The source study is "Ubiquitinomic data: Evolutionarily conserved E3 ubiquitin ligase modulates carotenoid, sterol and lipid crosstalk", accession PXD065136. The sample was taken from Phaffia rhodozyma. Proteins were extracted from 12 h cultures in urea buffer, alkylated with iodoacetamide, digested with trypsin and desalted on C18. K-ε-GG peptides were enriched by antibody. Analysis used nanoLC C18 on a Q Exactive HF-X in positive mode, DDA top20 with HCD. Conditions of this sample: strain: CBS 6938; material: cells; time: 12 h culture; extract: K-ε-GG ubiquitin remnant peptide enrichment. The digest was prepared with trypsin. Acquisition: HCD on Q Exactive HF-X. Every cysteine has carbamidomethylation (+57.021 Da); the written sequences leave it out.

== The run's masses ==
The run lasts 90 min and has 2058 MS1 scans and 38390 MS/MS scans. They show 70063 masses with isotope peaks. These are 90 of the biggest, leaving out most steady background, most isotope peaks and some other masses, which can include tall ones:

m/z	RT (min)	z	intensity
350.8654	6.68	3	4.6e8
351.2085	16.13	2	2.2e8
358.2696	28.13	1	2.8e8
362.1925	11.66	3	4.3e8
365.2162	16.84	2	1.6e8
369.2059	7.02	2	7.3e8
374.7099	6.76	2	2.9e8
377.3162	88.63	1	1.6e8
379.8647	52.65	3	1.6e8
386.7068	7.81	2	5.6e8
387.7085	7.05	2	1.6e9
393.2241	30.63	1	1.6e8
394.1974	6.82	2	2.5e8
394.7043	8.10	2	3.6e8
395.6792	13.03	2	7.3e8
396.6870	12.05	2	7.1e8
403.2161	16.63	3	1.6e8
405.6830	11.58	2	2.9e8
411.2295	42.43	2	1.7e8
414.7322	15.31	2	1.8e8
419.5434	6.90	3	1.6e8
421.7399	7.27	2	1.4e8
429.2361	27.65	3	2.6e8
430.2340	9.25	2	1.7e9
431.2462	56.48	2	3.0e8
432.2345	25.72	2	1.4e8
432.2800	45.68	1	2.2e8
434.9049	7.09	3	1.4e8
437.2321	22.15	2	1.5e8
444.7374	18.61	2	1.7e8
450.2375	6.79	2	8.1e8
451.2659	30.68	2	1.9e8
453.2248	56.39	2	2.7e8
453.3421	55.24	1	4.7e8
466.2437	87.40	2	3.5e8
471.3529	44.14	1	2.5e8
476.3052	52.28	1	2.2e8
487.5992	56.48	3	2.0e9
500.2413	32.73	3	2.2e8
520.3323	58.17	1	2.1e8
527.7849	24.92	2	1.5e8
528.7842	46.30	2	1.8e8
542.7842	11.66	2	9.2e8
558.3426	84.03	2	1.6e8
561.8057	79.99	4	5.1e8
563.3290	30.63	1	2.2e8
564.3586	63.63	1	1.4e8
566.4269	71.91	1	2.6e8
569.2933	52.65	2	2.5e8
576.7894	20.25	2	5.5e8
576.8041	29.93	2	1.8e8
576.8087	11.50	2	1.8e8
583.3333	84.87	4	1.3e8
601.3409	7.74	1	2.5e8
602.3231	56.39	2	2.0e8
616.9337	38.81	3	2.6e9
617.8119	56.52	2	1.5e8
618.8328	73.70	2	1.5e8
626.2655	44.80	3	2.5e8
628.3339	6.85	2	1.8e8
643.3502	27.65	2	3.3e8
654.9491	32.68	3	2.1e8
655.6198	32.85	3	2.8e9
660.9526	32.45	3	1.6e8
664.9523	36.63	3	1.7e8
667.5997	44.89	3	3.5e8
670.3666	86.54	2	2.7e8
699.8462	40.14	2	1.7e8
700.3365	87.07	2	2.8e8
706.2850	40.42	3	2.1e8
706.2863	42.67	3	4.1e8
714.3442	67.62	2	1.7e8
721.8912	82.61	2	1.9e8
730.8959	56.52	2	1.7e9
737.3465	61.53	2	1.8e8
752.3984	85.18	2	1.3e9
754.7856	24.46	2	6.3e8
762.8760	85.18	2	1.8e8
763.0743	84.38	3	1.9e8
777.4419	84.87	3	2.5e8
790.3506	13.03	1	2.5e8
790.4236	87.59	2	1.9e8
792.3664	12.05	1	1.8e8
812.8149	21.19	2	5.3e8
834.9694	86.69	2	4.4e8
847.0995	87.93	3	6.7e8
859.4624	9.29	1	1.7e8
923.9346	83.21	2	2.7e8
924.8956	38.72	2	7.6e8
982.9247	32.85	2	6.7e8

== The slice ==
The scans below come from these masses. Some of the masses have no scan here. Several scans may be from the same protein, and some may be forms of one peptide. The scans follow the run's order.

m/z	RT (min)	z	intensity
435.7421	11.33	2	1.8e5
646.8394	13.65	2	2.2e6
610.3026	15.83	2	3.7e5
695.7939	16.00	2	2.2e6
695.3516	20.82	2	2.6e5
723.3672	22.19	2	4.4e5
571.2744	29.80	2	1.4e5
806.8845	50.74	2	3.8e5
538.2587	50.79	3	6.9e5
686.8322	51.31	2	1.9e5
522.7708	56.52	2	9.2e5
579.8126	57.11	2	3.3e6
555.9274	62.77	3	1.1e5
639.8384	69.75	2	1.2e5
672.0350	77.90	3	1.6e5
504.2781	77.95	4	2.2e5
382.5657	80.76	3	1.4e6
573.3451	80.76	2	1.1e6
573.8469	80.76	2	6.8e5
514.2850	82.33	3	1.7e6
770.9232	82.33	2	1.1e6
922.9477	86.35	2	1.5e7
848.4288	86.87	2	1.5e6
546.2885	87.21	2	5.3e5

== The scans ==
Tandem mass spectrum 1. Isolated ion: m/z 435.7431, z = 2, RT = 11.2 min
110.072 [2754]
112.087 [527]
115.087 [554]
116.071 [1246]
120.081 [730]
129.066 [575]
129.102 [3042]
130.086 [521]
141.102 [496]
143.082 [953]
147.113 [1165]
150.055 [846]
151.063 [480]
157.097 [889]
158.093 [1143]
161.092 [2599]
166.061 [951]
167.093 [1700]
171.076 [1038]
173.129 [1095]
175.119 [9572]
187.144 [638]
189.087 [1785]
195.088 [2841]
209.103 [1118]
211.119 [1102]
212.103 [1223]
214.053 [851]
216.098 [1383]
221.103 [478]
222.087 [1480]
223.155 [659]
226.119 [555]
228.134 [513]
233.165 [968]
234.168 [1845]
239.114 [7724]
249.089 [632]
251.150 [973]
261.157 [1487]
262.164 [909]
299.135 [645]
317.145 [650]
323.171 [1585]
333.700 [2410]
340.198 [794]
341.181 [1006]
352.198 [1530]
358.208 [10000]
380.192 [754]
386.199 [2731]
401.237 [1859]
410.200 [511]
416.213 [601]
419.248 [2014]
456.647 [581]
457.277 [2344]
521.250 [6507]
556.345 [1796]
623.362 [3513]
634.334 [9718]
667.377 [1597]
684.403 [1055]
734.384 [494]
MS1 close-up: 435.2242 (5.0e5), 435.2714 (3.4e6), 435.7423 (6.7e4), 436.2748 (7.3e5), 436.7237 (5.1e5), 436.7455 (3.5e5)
Explained peaks: none made
Ranked matches: not identified

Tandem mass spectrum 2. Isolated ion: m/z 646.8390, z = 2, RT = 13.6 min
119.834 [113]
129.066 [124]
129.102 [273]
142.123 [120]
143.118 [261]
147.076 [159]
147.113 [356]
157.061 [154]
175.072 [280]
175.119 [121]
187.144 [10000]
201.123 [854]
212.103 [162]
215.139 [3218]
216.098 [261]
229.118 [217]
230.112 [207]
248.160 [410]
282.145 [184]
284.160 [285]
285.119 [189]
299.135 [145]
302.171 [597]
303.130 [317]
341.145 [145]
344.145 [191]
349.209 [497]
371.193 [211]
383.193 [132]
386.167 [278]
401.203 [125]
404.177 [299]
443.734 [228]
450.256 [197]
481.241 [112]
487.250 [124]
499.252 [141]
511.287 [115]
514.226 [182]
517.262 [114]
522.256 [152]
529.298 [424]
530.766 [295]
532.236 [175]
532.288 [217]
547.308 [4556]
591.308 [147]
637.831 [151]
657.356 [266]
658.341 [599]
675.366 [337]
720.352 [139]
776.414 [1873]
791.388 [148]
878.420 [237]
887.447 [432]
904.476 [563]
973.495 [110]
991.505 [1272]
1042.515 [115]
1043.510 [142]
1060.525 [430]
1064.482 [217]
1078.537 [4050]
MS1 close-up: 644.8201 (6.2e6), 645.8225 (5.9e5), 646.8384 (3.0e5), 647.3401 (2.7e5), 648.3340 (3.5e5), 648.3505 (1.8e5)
Explained peaks: 147.11 y1+ +K, 248.16 y2+ +T, 349.21 y3+ +T, 450.26 y4+ +T, 547.31 y5+ +P, 675.37 y6+ +Q, 776.41 y7+ +T, 904.48 y8+ +Q, 991.51 y9+ +S, 1078.54 y10+ +S, 215.14 b2+ +TL, 302.17 b3+ +S, 517.26 b5+ +SQ, 129.10 y1-H2O+, 529.30 y5-H2O+, 657.36 y6-H2O+, 658.34 y6-NH3+, 887.45 y8-NH3+, 443.73 y8-H2O++, 973.50 y9-H2O+, 487.25 y9-H2O++, 1060.53 y10-H2O+, 530.77 y10-H2O++, 284.16 b3-H2O+, 371.19 b4-H2O+, 499.25 b5-H2O+, 187.14 a2+, 637.83 prec-H2O++, 147.08 internal SS-CO, 157.06 internal SS-H2O, 175.07 internal SS, 201.12 internal LS, 212.10 internal QT-H2O, 216.10 internal SQ, 230.11 internal QT, 285.12 internal SSQ-H2O, 303.13 internal SSQ, 401.20 internal PTTT, 404.18 internal SSQT
Ranked matches:
- TLSSQTQPTTTK (0.99)

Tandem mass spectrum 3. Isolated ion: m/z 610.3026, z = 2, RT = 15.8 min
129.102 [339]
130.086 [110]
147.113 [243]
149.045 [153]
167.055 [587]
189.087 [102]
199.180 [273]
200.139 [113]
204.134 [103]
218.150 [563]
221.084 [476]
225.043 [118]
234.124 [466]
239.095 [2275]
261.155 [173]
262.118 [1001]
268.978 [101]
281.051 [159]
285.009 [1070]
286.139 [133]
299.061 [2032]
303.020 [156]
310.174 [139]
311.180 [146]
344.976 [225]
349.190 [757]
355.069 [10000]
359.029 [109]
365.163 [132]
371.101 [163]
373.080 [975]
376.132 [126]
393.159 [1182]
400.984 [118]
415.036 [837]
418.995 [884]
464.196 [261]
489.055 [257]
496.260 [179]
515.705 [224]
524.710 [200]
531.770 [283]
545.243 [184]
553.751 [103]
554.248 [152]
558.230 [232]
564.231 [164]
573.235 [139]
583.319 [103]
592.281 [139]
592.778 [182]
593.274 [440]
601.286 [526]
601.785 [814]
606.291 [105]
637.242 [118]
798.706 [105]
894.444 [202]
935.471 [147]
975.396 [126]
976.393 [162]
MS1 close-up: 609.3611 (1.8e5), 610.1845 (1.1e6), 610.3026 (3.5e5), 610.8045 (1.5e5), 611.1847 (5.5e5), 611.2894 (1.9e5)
Explained peaks: none made
Ranked matches: none found

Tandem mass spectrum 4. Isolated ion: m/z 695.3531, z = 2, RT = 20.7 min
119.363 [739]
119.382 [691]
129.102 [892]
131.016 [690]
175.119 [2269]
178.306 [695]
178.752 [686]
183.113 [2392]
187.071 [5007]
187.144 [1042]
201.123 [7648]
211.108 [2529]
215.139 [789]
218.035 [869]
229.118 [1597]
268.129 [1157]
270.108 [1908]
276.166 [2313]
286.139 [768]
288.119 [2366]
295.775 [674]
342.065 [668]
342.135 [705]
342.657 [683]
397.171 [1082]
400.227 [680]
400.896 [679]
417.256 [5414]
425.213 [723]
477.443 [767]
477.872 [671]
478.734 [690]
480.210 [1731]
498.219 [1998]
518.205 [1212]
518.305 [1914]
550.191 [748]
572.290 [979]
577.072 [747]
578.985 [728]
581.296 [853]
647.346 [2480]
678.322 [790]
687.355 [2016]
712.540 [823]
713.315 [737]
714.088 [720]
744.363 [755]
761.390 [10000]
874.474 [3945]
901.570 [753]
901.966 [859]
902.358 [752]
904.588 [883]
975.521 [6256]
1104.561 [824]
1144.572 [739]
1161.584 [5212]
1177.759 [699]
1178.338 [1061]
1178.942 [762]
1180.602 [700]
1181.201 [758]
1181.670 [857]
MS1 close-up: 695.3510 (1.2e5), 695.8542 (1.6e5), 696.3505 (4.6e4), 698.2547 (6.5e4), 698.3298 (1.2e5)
Explained peaks: 175.12 y1+ +R, 276.17 y2+ +T, 518.31 y3+ +K(+114.04), 647.35 y4+ +E, 761.39 y5+ +N, 874.47 y6+ +I, 975.52 y7+ +T, 1104.56 y8+ +E, 1161.58 y9+ +G, 581.30 y9++, 229.12 b2+ +EV, 286.14 b3+ +G, 744.36 y5-NH3+, 572.29 y9-H2O++, 211.11 b2-H2O+, 268.13 b3-H2O+, 397.17 b4-H2O+, 498.22 b5-H2O+, 201.12 a2+, 187.07 internal GE, 187.14 internal TI-CO, 215.14 internal TI, 270.11 internal GET-H2O, 288.12 internal GET
Ranked matches:
- EVGETINEK(+114.04)TR (0.99)

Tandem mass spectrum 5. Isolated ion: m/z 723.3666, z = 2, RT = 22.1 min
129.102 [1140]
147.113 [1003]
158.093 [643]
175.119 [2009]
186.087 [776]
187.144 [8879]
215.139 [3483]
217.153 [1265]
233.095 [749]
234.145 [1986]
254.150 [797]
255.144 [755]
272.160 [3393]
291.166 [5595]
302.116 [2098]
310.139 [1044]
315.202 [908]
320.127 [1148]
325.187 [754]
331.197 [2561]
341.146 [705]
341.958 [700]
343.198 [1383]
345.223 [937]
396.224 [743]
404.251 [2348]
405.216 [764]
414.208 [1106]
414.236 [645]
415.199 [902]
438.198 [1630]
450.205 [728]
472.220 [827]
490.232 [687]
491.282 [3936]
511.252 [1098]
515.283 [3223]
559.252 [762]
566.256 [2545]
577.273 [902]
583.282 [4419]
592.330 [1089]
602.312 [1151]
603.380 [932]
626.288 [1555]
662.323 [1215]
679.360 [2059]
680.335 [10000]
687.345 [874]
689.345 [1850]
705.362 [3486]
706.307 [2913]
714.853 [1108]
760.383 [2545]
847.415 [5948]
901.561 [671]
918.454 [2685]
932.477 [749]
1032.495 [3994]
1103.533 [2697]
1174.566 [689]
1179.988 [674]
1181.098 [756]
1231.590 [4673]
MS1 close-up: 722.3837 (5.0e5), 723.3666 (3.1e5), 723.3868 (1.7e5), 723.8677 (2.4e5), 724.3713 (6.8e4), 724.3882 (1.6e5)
Explained peaks: 147.11 y1+ +K, 234.15 y2+ +S, 331.20 y3+ +P, 515.28 y5+ +PS, 602.31 y6+ +S, 689.35 y7+ +S, 760.38 y8+ +A, 847.42 y9+ +S, 918.45 y10+ +A, 1032.50 y11+ +N, 1103.53 y12+ +A, 1174.57 y13+ +A, 1231.59 y14+ +G, 215.14 b2+ +TL, 272.16 b3+ +G, 343.20 b4+ +A, 414.24 b5+ +A, 129.10 y1-H2O+, 254.15 b3-H2O+, 325.19 b4-H2O+, 396.22 b5-H2O+, 511.25 b6-NH3+, 187.14 a2+, 315.20 a4+, 714.85 prec-NH3++, 158.09 internal AN-CO, 186.09 internal AN
Ranked matches:
- TLGAANASASSPSPSK (0.99)

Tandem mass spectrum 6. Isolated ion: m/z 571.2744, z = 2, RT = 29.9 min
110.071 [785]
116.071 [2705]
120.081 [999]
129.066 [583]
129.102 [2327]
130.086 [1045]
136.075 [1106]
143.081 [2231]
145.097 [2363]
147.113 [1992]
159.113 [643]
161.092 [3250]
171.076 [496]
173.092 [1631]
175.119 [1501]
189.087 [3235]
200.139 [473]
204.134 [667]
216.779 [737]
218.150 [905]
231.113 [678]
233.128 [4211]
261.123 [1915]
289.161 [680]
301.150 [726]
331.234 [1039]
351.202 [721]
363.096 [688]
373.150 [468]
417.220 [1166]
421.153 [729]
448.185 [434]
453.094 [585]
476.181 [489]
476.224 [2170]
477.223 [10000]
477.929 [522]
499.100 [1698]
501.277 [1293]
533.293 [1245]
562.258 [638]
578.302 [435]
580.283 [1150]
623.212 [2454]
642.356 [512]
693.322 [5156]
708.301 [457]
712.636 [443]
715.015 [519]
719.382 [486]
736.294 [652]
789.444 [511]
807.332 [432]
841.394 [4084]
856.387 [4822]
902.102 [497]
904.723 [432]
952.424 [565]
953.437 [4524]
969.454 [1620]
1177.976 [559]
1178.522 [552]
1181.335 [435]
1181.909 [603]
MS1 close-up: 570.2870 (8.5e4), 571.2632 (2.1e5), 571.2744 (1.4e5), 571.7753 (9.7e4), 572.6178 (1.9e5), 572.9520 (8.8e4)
Explained peaks: 175.12 y1+ +R, 289.16 y2+ +N, 417.22 y3+ +Q, 580.28 y4+ +Y, 841.39 y6+ +FN, 969.45 y7+ +Q, 173.09 b2+ +TA, 301.15 b3+ +Q, 562.26 b5+ +FN, 952.42 y7-NH3+, 708.30 b6-NH3+, 145.10 a2+, 120.08 imm(F), 136.08 imm(Y)
Ranked matches:
- TAQFNYQNR (0.99)

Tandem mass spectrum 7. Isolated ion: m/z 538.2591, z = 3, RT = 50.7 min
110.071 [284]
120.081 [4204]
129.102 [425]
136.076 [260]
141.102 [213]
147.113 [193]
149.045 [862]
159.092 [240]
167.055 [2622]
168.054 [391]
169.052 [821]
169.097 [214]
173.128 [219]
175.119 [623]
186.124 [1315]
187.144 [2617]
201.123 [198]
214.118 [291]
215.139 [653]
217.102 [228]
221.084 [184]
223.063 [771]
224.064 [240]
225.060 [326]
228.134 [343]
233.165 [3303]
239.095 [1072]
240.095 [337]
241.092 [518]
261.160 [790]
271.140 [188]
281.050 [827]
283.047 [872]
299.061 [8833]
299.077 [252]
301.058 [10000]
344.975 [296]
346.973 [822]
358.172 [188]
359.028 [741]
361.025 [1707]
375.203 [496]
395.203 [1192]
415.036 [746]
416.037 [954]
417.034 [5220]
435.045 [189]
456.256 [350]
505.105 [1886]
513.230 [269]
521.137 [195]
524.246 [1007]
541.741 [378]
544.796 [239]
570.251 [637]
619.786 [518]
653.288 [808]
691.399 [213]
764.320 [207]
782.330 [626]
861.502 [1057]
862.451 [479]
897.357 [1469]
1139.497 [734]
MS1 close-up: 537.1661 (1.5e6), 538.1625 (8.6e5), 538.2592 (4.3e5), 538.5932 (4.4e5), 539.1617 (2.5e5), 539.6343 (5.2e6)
Explained peaks: 175.12 y1+ +R, 395.20 y3+ +GY, 524.25 y4+ +E, 653.29 y5+ +E, 782.33 y6+ +E, 897.36 y7+ +D, 1139.50 y8+ +K(+114.04), 570.25 y8++, 619.79 y9++ +V, 261.16 b2+ +FL, 375.20 b3+ +N, 764.32 y6-H2O+, 358.17 b3-NH3+, 456.26 b4-H2O+, 233.17 a2+, 120.08 imm(F), 136.08 imm(Y)
Ranked matches:
- FLNVK(+114.04)DEEEGYR (0.99)

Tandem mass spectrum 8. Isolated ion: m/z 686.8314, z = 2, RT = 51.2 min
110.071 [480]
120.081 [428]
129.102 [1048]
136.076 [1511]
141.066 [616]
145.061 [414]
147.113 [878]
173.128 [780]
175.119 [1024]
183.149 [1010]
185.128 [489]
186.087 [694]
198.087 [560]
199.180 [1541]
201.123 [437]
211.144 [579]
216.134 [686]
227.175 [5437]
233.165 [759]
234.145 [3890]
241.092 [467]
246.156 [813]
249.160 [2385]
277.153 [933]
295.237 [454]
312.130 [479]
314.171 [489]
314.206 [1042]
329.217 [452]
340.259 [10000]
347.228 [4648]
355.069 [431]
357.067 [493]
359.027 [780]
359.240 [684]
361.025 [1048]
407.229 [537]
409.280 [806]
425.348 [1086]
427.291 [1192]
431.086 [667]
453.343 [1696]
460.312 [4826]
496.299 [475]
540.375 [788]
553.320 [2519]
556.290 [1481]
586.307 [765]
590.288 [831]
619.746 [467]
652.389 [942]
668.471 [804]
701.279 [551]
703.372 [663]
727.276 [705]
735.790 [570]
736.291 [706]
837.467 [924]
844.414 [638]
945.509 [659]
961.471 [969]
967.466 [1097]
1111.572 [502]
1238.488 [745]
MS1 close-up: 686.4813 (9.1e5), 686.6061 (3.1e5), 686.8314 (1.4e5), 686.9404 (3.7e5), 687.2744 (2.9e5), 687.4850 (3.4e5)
Explained peaks: none made
Ranked matches: unknown

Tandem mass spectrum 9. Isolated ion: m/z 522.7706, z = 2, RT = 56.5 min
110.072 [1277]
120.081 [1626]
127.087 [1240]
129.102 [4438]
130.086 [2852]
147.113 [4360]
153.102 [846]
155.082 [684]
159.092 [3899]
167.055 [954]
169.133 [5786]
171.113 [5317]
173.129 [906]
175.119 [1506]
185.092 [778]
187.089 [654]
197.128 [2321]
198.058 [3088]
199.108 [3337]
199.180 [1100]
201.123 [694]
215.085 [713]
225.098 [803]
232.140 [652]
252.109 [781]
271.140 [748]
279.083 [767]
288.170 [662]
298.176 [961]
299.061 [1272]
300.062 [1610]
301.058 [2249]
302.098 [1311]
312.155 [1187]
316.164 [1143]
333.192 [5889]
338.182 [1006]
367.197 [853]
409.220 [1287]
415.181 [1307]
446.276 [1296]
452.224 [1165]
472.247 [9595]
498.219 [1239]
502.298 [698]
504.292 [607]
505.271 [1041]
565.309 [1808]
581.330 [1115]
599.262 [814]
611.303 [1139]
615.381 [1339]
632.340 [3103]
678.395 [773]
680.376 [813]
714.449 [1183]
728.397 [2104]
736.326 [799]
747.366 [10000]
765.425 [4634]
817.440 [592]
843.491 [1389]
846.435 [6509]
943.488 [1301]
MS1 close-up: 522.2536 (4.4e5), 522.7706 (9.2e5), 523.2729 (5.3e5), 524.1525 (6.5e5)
Explained peaks: 147.11 y1+ +K, 333.19 y2+ +W, 446.28 y3+ +I, 632.34 y5+ +GE, 747.37 y6+ +D, 846.44 y7+ +V, 943.49 y8+ +P, 472.25 y8++, 199.11 b2+ +TP, 298.18 b3+ +V, 599.26 b6+ +DGE, 129.10 y1-H2O+, 130.09 y1-NH3+, 316.16 y2-NH3+, 171.11 a2+, 169.13 internal PV-CO, 197.13 internal PV, 302.10 internal DGE, 312.16 internal PVD, 415.18 internal DGEI, 498.22 internal PVDGE, 611.30 internal PVDGEI, 159.09 imm(W)
Ranked matches:
- TPVDGEIWK (0.99)

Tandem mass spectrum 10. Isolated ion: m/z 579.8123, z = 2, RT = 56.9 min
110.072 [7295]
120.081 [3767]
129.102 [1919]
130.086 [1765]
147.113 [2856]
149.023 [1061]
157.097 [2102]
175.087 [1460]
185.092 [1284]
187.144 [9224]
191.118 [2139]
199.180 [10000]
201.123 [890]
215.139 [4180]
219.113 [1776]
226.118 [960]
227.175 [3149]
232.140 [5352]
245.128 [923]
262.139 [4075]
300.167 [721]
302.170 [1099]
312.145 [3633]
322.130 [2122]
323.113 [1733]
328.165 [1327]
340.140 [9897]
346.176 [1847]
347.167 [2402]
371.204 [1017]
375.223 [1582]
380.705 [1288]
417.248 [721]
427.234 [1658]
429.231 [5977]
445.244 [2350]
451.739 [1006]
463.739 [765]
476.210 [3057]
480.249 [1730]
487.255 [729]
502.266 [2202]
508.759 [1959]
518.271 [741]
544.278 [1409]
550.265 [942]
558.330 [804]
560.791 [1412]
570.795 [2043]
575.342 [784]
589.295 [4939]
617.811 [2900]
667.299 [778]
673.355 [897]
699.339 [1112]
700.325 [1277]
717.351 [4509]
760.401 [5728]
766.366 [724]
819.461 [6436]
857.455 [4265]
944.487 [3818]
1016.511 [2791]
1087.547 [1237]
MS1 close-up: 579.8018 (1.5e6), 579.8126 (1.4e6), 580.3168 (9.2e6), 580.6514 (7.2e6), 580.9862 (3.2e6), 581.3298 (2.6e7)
Explained peaks: 147.11 y1+ +K, 550.27 y5+, 760.40 y7+ +PI, 380.71 y7++, 857.46 y8+ +P, 429.23 y8++, 944.49 y9+ +S, 215.14 b2+ +TL, 302.17 b3+ +S, 129.10 y1-H2O+, 130.09 y1-NH3+, 463.74 y9-H2O++, 187.14 a2+
Ranked matches:
- TLSPPINMTGK (0.99)

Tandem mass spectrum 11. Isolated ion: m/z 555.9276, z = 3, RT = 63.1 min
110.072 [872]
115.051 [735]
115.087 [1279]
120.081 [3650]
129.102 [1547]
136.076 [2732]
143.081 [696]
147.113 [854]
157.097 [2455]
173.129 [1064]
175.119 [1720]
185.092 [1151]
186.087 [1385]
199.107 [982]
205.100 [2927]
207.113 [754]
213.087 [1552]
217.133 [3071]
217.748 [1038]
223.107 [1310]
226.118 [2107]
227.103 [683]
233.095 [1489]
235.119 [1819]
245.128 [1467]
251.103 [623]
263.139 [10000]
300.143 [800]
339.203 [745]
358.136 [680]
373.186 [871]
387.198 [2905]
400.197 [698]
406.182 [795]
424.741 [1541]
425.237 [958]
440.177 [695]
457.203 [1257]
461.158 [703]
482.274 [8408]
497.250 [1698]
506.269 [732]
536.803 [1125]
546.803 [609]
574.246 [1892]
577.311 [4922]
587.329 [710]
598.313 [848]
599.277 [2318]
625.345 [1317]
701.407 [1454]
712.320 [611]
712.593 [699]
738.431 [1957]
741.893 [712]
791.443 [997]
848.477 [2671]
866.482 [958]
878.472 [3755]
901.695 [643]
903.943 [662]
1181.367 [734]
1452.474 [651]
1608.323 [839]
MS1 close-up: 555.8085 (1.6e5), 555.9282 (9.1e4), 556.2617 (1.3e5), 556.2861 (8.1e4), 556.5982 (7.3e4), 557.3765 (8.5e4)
Explained peaks: 175.12 y1+ +R, 387.20 y3+ +PD, 599.28 y5+ +PD, 300.14 y5++, 406.18 y7++ +PD, 461.16 b3+ +HCY, 574.25 b4+ +I, 110.07 imm(H), 136.08 imm(Y)
Ranked matches:
- HCYIPLAPDPDPDR (0.90)

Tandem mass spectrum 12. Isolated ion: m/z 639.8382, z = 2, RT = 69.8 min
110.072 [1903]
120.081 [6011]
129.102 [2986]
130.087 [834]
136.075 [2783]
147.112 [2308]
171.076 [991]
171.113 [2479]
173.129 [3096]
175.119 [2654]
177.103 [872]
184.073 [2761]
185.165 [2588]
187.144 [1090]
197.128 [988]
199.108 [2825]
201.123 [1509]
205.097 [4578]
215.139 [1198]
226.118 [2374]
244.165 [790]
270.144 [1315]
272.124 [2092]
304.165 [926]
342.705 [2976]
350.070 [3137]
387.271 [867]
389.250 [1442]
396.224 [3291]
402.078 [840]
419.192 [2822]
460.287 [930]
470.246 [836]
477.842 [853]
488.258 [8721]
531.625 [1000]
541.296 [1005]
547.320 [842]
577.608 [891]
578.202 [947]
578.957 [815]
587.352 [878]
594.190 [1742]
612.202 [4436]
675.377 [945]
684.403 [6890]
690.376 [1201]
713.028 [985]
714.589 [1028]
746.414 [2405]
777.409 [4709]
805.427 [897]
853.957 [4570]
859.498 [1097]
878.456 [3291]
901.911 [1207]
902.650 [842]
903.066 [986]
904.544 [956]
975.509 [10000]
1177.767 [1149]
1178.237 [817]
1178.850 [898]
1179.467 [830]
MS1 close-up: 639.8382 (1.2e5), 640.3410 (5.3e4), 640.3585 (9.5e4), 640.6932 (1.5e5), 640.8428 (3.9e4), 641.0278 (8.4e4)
Explained peaks: 175.12 y1+ +R, 387.27 y3+ +VL, 690.38 y6+ +TSD, 777.41 y7+ +S, 878.46 y8+ +T, 975.51 y9+ +P, 488.26 y9++, 205.10 b2+ +FG, 304.17 b3+ +V, 177.10 a2+, 120.08 imm(F)
Ranked matches:
- FGVPTSTSDVLR (0.99)

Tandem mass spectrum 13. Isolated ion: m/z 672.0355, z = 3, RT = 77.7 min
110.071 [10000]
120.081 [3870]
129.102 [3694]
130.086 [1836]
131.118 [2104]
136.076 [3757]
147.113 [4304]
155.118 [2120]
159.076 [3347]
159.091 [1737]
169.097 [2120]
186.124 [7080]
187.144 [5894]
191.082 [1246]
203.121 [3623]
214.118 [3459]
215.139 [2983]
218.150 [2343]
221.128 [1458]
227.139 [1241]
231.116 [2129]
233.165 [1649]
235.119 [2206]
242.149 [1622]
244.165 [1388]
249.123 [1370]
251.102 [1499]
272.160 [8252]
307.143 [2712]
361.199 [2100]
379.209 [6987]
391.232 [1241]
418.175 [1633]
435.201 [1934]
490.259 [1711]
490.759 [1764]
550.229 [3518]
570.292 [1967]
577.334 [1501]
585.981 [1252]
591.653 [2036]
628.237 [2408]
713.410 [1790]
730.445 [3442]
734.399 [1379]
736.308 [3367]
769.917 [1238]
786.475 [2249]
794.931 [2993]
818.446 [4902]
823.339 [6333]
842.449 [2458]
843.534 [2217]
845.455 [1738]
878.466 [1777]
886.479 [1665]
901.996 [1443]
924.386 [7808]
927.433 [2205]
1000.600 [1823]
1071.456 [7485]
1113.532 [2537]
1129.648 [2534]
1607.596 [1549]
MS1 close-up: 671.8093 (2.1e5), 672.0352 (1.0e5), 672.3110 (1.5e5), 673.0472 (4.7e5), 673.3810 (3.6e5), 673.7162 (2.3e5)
Explained peaks: 147.11 y1+ +K, 218.15 y2+ +A, 730.45 y7+, 843.53 y8+ +L, 734.40 y13++, 769.92 y14++ +A, 818.45 y15++ +P, 591.65 y16+++ +H, 242.15 b2+ +LQ, 379.21 b3+ +H, 129.10 y1-H2O+, 130.09 y1-NH3+, 878.47 y16-NH3++, 361.20 b3-H2O+, 110.07 imm(H), 159.09 imm(W)
Ranked matches:
- LQHPAWTAEHLTIANLAK (0.99)

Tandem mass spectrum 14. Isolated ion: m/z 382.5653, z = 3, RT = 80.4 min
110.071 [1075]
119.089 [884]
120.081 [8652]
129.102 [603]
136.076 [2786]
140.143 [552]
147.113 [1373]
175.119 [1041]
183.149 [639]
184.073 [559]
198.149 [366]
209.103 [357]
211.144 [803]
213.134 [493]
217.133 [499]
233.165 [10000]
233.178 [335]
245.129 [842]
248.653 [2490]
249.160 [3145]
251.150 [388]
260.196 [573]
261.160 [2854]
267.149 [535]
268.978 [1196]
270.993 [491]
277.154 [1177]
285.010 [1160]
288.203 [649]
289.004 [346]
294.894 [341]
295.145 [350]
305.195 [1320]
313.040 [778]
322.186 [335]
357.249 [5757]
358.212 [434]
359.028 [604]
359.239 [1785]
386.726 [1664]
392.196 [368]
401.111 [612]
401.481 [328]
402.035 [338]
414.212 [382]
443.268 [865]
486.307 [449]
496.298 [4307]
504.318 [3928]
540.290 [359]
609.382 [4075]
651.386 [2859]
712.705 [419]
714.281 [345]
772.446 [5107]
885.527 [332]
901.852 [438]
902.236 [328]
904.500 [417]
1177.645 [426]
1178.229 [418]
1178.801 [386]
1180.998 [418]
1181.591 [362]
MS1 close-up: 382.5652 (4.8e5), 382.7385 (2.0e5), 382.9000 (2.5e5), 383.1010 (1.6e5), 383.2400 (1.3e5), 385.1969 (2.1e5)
Explained peaks: 175.12 y1+ +R, 288.20 y2+ +I, 359.24 y3+ +A, 496.30 y4+ +H, 248.65 y4++, 609.38 y5+ +L, 305.20 y5++, 772.45 y6+ +Y, 386.73 y6++, 885.53 y7+ +I, 443.27 y7++, 261.16 b2+ +LF, 233.17 a2+, 209.10 internal HA, 249.16 internal IY-CO, 251.15 internal LH, 277.15 internal IY, 322.19 internal LHA, 414.21 internal YLH, 110.07 imm(H), 120.08 imm(F), 136.08 imm(Y)
Ranked matches:
- LFIYLHAIR (0.99)

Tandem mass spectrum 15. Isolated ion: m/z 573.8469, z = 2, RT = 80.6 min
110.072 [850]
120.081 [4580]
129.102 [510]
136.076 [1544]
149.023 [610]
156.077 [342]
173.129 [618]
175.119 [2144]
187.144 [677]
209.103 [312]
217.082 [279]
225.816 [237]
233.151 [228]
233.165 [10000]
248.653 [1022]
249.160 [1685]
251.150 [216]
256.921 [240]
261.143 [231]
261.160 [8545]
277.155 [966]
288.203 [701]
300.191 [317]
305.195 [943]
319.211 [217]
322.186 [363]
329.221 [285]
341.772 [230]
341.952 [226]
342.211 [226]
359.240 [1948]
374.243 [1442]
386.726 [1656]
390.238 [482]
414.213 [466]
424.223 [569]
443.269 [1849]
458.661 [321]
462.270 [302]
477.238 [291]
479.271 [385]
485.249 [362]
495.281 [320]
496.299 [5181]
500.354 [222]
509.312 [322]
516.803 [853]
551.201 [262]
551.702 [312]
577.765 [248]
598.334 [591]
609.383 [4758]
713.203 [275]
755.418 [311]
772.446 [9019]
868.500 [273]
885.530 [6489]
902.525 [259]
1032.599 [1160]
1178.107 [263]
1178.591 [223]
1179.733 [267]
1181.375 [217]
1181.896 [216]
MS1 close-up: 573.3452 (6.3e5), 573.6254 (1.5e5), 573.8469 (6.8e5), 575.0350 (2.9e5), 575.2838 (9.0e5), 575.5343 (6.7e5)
Explained peaks: 175.12 y1+ +R, 288.20 y2+ +I, 359.24 y3+ +A, 496.30 y4+ +H, 248.65 y4++, 609.38 y5+ +L, 305.20 y5++, 772.45 y6+ +Y, 386.73 y6++, 885.53 y7+ +I, 443.27 y7++, 1032.60 y8+ +F, 516.80 y8++, 261.16 b2+ +LF, 374.24 b3+ +I, 342.21 y3-NH3+, 479.27 y4-NH3+, 755.42 y6-NH3+, 868.50 y7-NH3+, 233.17 a2+, 209.10 internal HA, 249.16 internal IY-CO, 251.15 internal LH, 277.16 internal IY, 322.19 internal LHA, 390.24 internal IYL, 414.21 internal YLH, 424.22 internal FIY, 485.25 internal YLHA, 110.07 imm(H), 120.08 imm(F), 136.08 imm(Y)
Ranked matches:
- LFIYLHAIR picked at isotope +1 (0.99)

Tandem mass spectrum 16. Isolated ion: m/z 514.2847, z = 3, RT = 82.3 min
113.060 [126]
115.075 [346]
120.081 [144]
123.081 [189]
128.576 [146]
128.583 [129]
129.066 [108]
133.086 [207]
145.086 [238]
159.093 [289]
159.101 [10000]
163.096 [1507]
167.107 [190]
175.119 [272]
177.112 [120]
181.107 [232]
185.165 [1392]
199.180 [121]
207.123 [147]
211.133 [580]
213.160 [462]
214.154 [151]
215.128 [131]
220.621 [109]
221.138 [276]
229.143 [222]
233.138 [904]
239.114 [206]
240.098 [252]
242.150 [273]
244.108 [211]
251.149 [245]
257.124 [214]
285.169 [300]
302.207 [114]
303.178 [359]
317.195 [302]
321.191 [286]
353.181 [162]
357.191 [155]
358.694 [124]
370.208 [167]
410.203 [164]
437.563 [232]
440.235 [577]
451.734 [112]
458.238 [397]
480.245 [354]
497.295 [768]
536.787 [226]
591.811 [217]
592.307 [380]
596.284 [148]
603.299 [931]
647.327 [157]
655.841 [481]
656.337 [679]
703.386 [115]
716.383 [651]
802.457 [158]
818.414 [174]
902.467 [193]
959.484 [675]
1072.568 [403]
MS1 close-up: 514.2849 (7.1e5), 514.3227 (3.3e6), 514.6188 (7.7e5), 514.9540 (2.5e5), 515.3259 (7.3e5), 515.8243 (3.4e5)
Explained peaks: 175.12 y1+ +R, 303.18 y2+ +Q, 440.24 y3+ +H, 220.62 y3++, 603.30 y4+ +Y, 716.38 y5+ +L, 358.69 y5++, 902.47 y6+ +W, 451.73 y6++, 959.48 y7+ +G, 480.25 y7++, 1072.57 y8+ +L, 536.79 y8++, 213.16 b2+ +VL, 285.17 y2-H2O+, 592.31 y9-NH3++, 656.34 y10-NH3++, 185.17 a2+, 357.19 internal LGW, 370.21 internal LQQ, 159.09 imm(W)
Ranked matches:
- VLQQLGWLYHQR (0.99)

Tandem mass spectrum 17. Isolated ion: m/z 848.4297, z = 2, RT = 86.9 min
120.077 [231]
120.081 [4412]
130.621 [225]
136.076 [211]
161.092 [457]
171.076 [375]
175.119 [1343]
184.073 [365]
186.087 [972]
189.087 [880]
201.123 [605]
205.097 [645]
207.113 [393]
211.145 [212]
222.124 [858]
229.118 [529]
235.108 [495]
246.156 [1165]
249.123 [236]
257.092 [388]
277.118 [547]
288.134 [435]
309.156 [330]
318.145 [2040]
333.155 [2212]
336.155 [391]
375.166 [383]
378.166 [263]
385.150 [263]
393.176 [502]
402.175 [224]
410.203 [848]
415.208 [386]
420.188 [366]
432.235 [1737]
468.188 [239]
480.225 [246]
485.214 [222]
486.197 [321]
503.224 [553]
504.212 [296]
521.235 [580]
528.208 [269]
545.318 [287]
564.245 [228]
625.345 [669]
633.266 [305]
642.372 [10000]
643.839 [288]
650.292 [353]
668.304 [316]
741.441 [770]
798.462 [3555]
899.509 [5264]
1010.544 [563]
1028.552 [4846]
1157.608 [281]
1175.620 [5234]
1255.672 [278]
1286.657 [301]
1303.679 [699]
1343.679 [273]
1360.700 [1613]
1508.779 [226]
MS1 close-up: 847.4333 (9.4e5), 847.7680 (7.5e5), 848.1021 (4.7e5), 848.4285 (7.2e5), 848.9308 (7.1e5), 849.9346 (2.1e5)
Explained peaks: 175.12 y1+ +R, 246.16 y2+ +A, 432.24 y3+ +W, 545.32 y4+ +I, 642.37 y5+ +P, 741.44 y6+ +V, 798.46 y7+ +G, 899.51 y8+ +T, 1028.55 y9+ +E, 1175.62 y10+ +F, 1303.68 y11+ +Q, 1360.70 y12+ +G, 189.09 b2+ +TS, 336.16 b3+ +F, 393.18 b4+ +G, 521.24 b5+ +Q, 668.30 b6+ +F, 415.21 y3-NH3+, 625.35 y5-NH3+, 1010.54 y9-H2O+, 1157.61 y10-H2O+, 1286.66 y11-NH3+, 1343.68 y12-NH3+, 171.08 b2-H2O+, 318.15 b3-H2O+, 375.17 b4-H2O+, 503.22 b5-H2O+, 504.21 b5-NH3+, 650.29 b6-H2O+, 161.09 a2+, 186.09 internal GQ, 205.10 internal FG, 207.11 internal SF-CO, 211.15 internal PI, 235.11 internal SF, 249.12 internal FE-CO, 277.12 internal FE, 333.16 internal FGQ, 378.17 internal FET, 420.19 internal SFGQ, 480.23 internal FGQF, 120.08 imm(F)
Ranked matches:
- TSFGQFETGVPIWAR (0.99)

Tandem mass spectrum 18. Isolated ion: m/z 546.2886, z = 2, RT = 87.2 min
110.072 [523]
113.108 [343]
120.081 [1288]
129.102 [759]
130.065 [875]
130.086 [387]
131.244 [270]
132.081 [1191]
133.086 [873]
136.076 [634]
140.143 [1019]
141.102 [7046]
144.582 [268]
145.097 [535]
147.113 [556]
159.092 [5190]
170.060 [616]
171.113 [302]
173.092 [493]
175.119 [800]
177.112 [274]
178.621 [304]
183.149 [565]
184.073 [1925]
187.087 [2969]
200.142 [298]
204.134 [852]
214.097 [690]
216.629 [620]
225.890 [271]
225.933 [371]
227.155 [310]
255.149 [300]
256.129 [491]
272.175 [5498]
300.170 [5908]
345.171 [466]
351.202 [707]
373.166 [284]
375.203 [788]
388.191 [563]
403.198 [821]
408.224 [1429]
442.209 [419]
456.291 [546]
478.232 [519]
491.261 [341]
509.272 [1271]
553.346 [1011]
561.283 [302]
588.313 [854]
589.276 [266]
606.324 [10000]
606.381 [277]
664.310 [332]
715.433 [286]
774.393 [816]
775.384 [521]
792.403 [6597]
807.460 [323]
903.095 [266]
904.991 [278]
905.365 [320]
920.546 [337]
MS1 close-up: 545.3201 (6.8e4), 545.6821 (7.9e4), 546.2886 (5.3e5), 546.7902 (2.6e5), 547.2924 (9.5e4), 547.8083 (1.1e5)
Explained peaks: 147.11 y1+ +K, 204.13 y2+ +G, 351.20 y3+ +F, 408.22 y4+ +G, 509.27 y5+ +T, 606.32 y6+ +P, 792.40 y7+ +W, 300.17 b2+ +LW, 129.10 y1-H2O+, 130.09 y1-NH3+, 491.26 y5-H2O+, 588.31 y6-H2O+, 774.39 y7-H2O+, 775.38 y7-NH3+, 388.19 y7-NH3++, 272.18 a2+, 256.13 internal PTG, 345.17 internal WW-CO, 373.17 internal WW, 403.20 internal PTGF, 442.21 internal WPTG, 120.08 imm(F), 159.09 imm(W)
Ranked matches:
- LWWPTGFGK (0.99)

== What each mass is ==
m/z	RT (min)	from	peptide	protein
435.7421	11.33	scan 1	unlabelled	-
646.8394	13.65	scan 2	TLSSQTQPTTTK	CYC8
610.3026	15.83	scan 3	unlabelled	-
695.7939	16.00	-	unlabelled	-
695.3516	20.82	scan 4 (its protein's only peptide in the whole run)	EVGETINEK(+114.04)TR	Protein transporter of the TRAM (Translocating chain-associating membrane) superfamily (A0A0F7SJG3) (rests on one peptide)
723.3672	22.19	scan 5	TLGAANASASSPSPSK	CYC8
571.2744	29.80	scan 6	TAQFNYQNR	Predicted membrane protein (A0A0F7SKZ7)
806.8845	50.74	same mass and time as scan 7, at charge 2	FLNVK(+114.04)DEEEGYR	Predicted membrane protein (A0A0F7SKZ7)
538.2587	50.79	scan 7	FLNVK(+114.04)DEEEGYR	Predicted membrane protein (A0A0F7SKZ7)
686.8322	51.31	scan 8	unlabelled	-
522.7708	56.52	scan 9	TPVDGEIWK	Endonuclease (A0A0F7SQ33)
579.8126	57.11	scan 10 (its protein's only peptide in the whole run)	TLSPPINMTGK	Uncharacterized protein (A0A0F7SJX8) (rests on one peptide)
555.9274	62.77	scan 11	HCYIPLAPDPDPDR	RNA pseudouridylate synthases (A0A0F7SXC2)
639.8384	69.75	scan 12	FGVPTSTSDVLR	Endonuclease (A0A0F7SQ33)
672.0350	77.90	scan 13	LQHPAWTAEHLTIANLAK	Endonuclease (A0A0F7SQ33)
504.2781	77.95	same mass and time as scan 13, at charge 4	LQHPAWTAEHLTIANLAK	Endonuclease (A0A0F7SQ33)
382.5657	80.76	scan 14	LFIYLHAIR	RNA pseudouridylate synthases (A0A0F7SXC2)
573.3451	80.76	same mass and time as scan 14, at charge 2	LFIYLHAIR	RNA pseudouridylate synthases (A0A0F7SXC2)
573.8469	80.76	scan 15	LFIYLHAIR picked at isotope +1	RNA pseudouridylate synthases (A0A0F7SXC2)
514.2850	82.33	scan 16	VLQQLGWLYHQR	CYC8
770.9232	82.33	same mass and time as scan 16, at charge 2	VLQQLGWLYHQR	CYC8
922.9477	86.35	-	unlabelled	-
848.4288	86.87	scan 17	TSFGQFETGVPIWAR	RNA pseudouridylate synthases (A0A0F7SXC2)
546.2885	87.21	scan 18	LWWPTGFGK	Predicted membrane protein (A0A0F7SKZ7)

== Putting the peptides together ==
- Scans 2, 5 and 16: 3 peptides of Cyc8p (CYC8, A0A1I9Q750, Phaffia rhodozyma). These scans cover residues 279-290, 1123-1134 and 1414-1429 of its 1469 residues.
- Scans 6, 7 and 18: 3 peptides of Predicted membrane protein (A0A0F7SKZ7, Phaffia rhodozyma). These scans cover residues 560-568, 693-701 and 1115-1126 of its 1137 residues.
- Scans 9, 12 and 13: 3 peptides of Endonuclease (A0A0F7SQ33, Phaffia rhodozyma). These scans cover residues 85-105 and 117-134 of its 379 residues.
- Scans 11, 14, 15 and 17: 3 peptides of RNA pseudouridylate synthases (A0A0F7SXC2, Phaffia rhodozyma). These scans cover residues 474-496 and 499-513 of its 561 residues.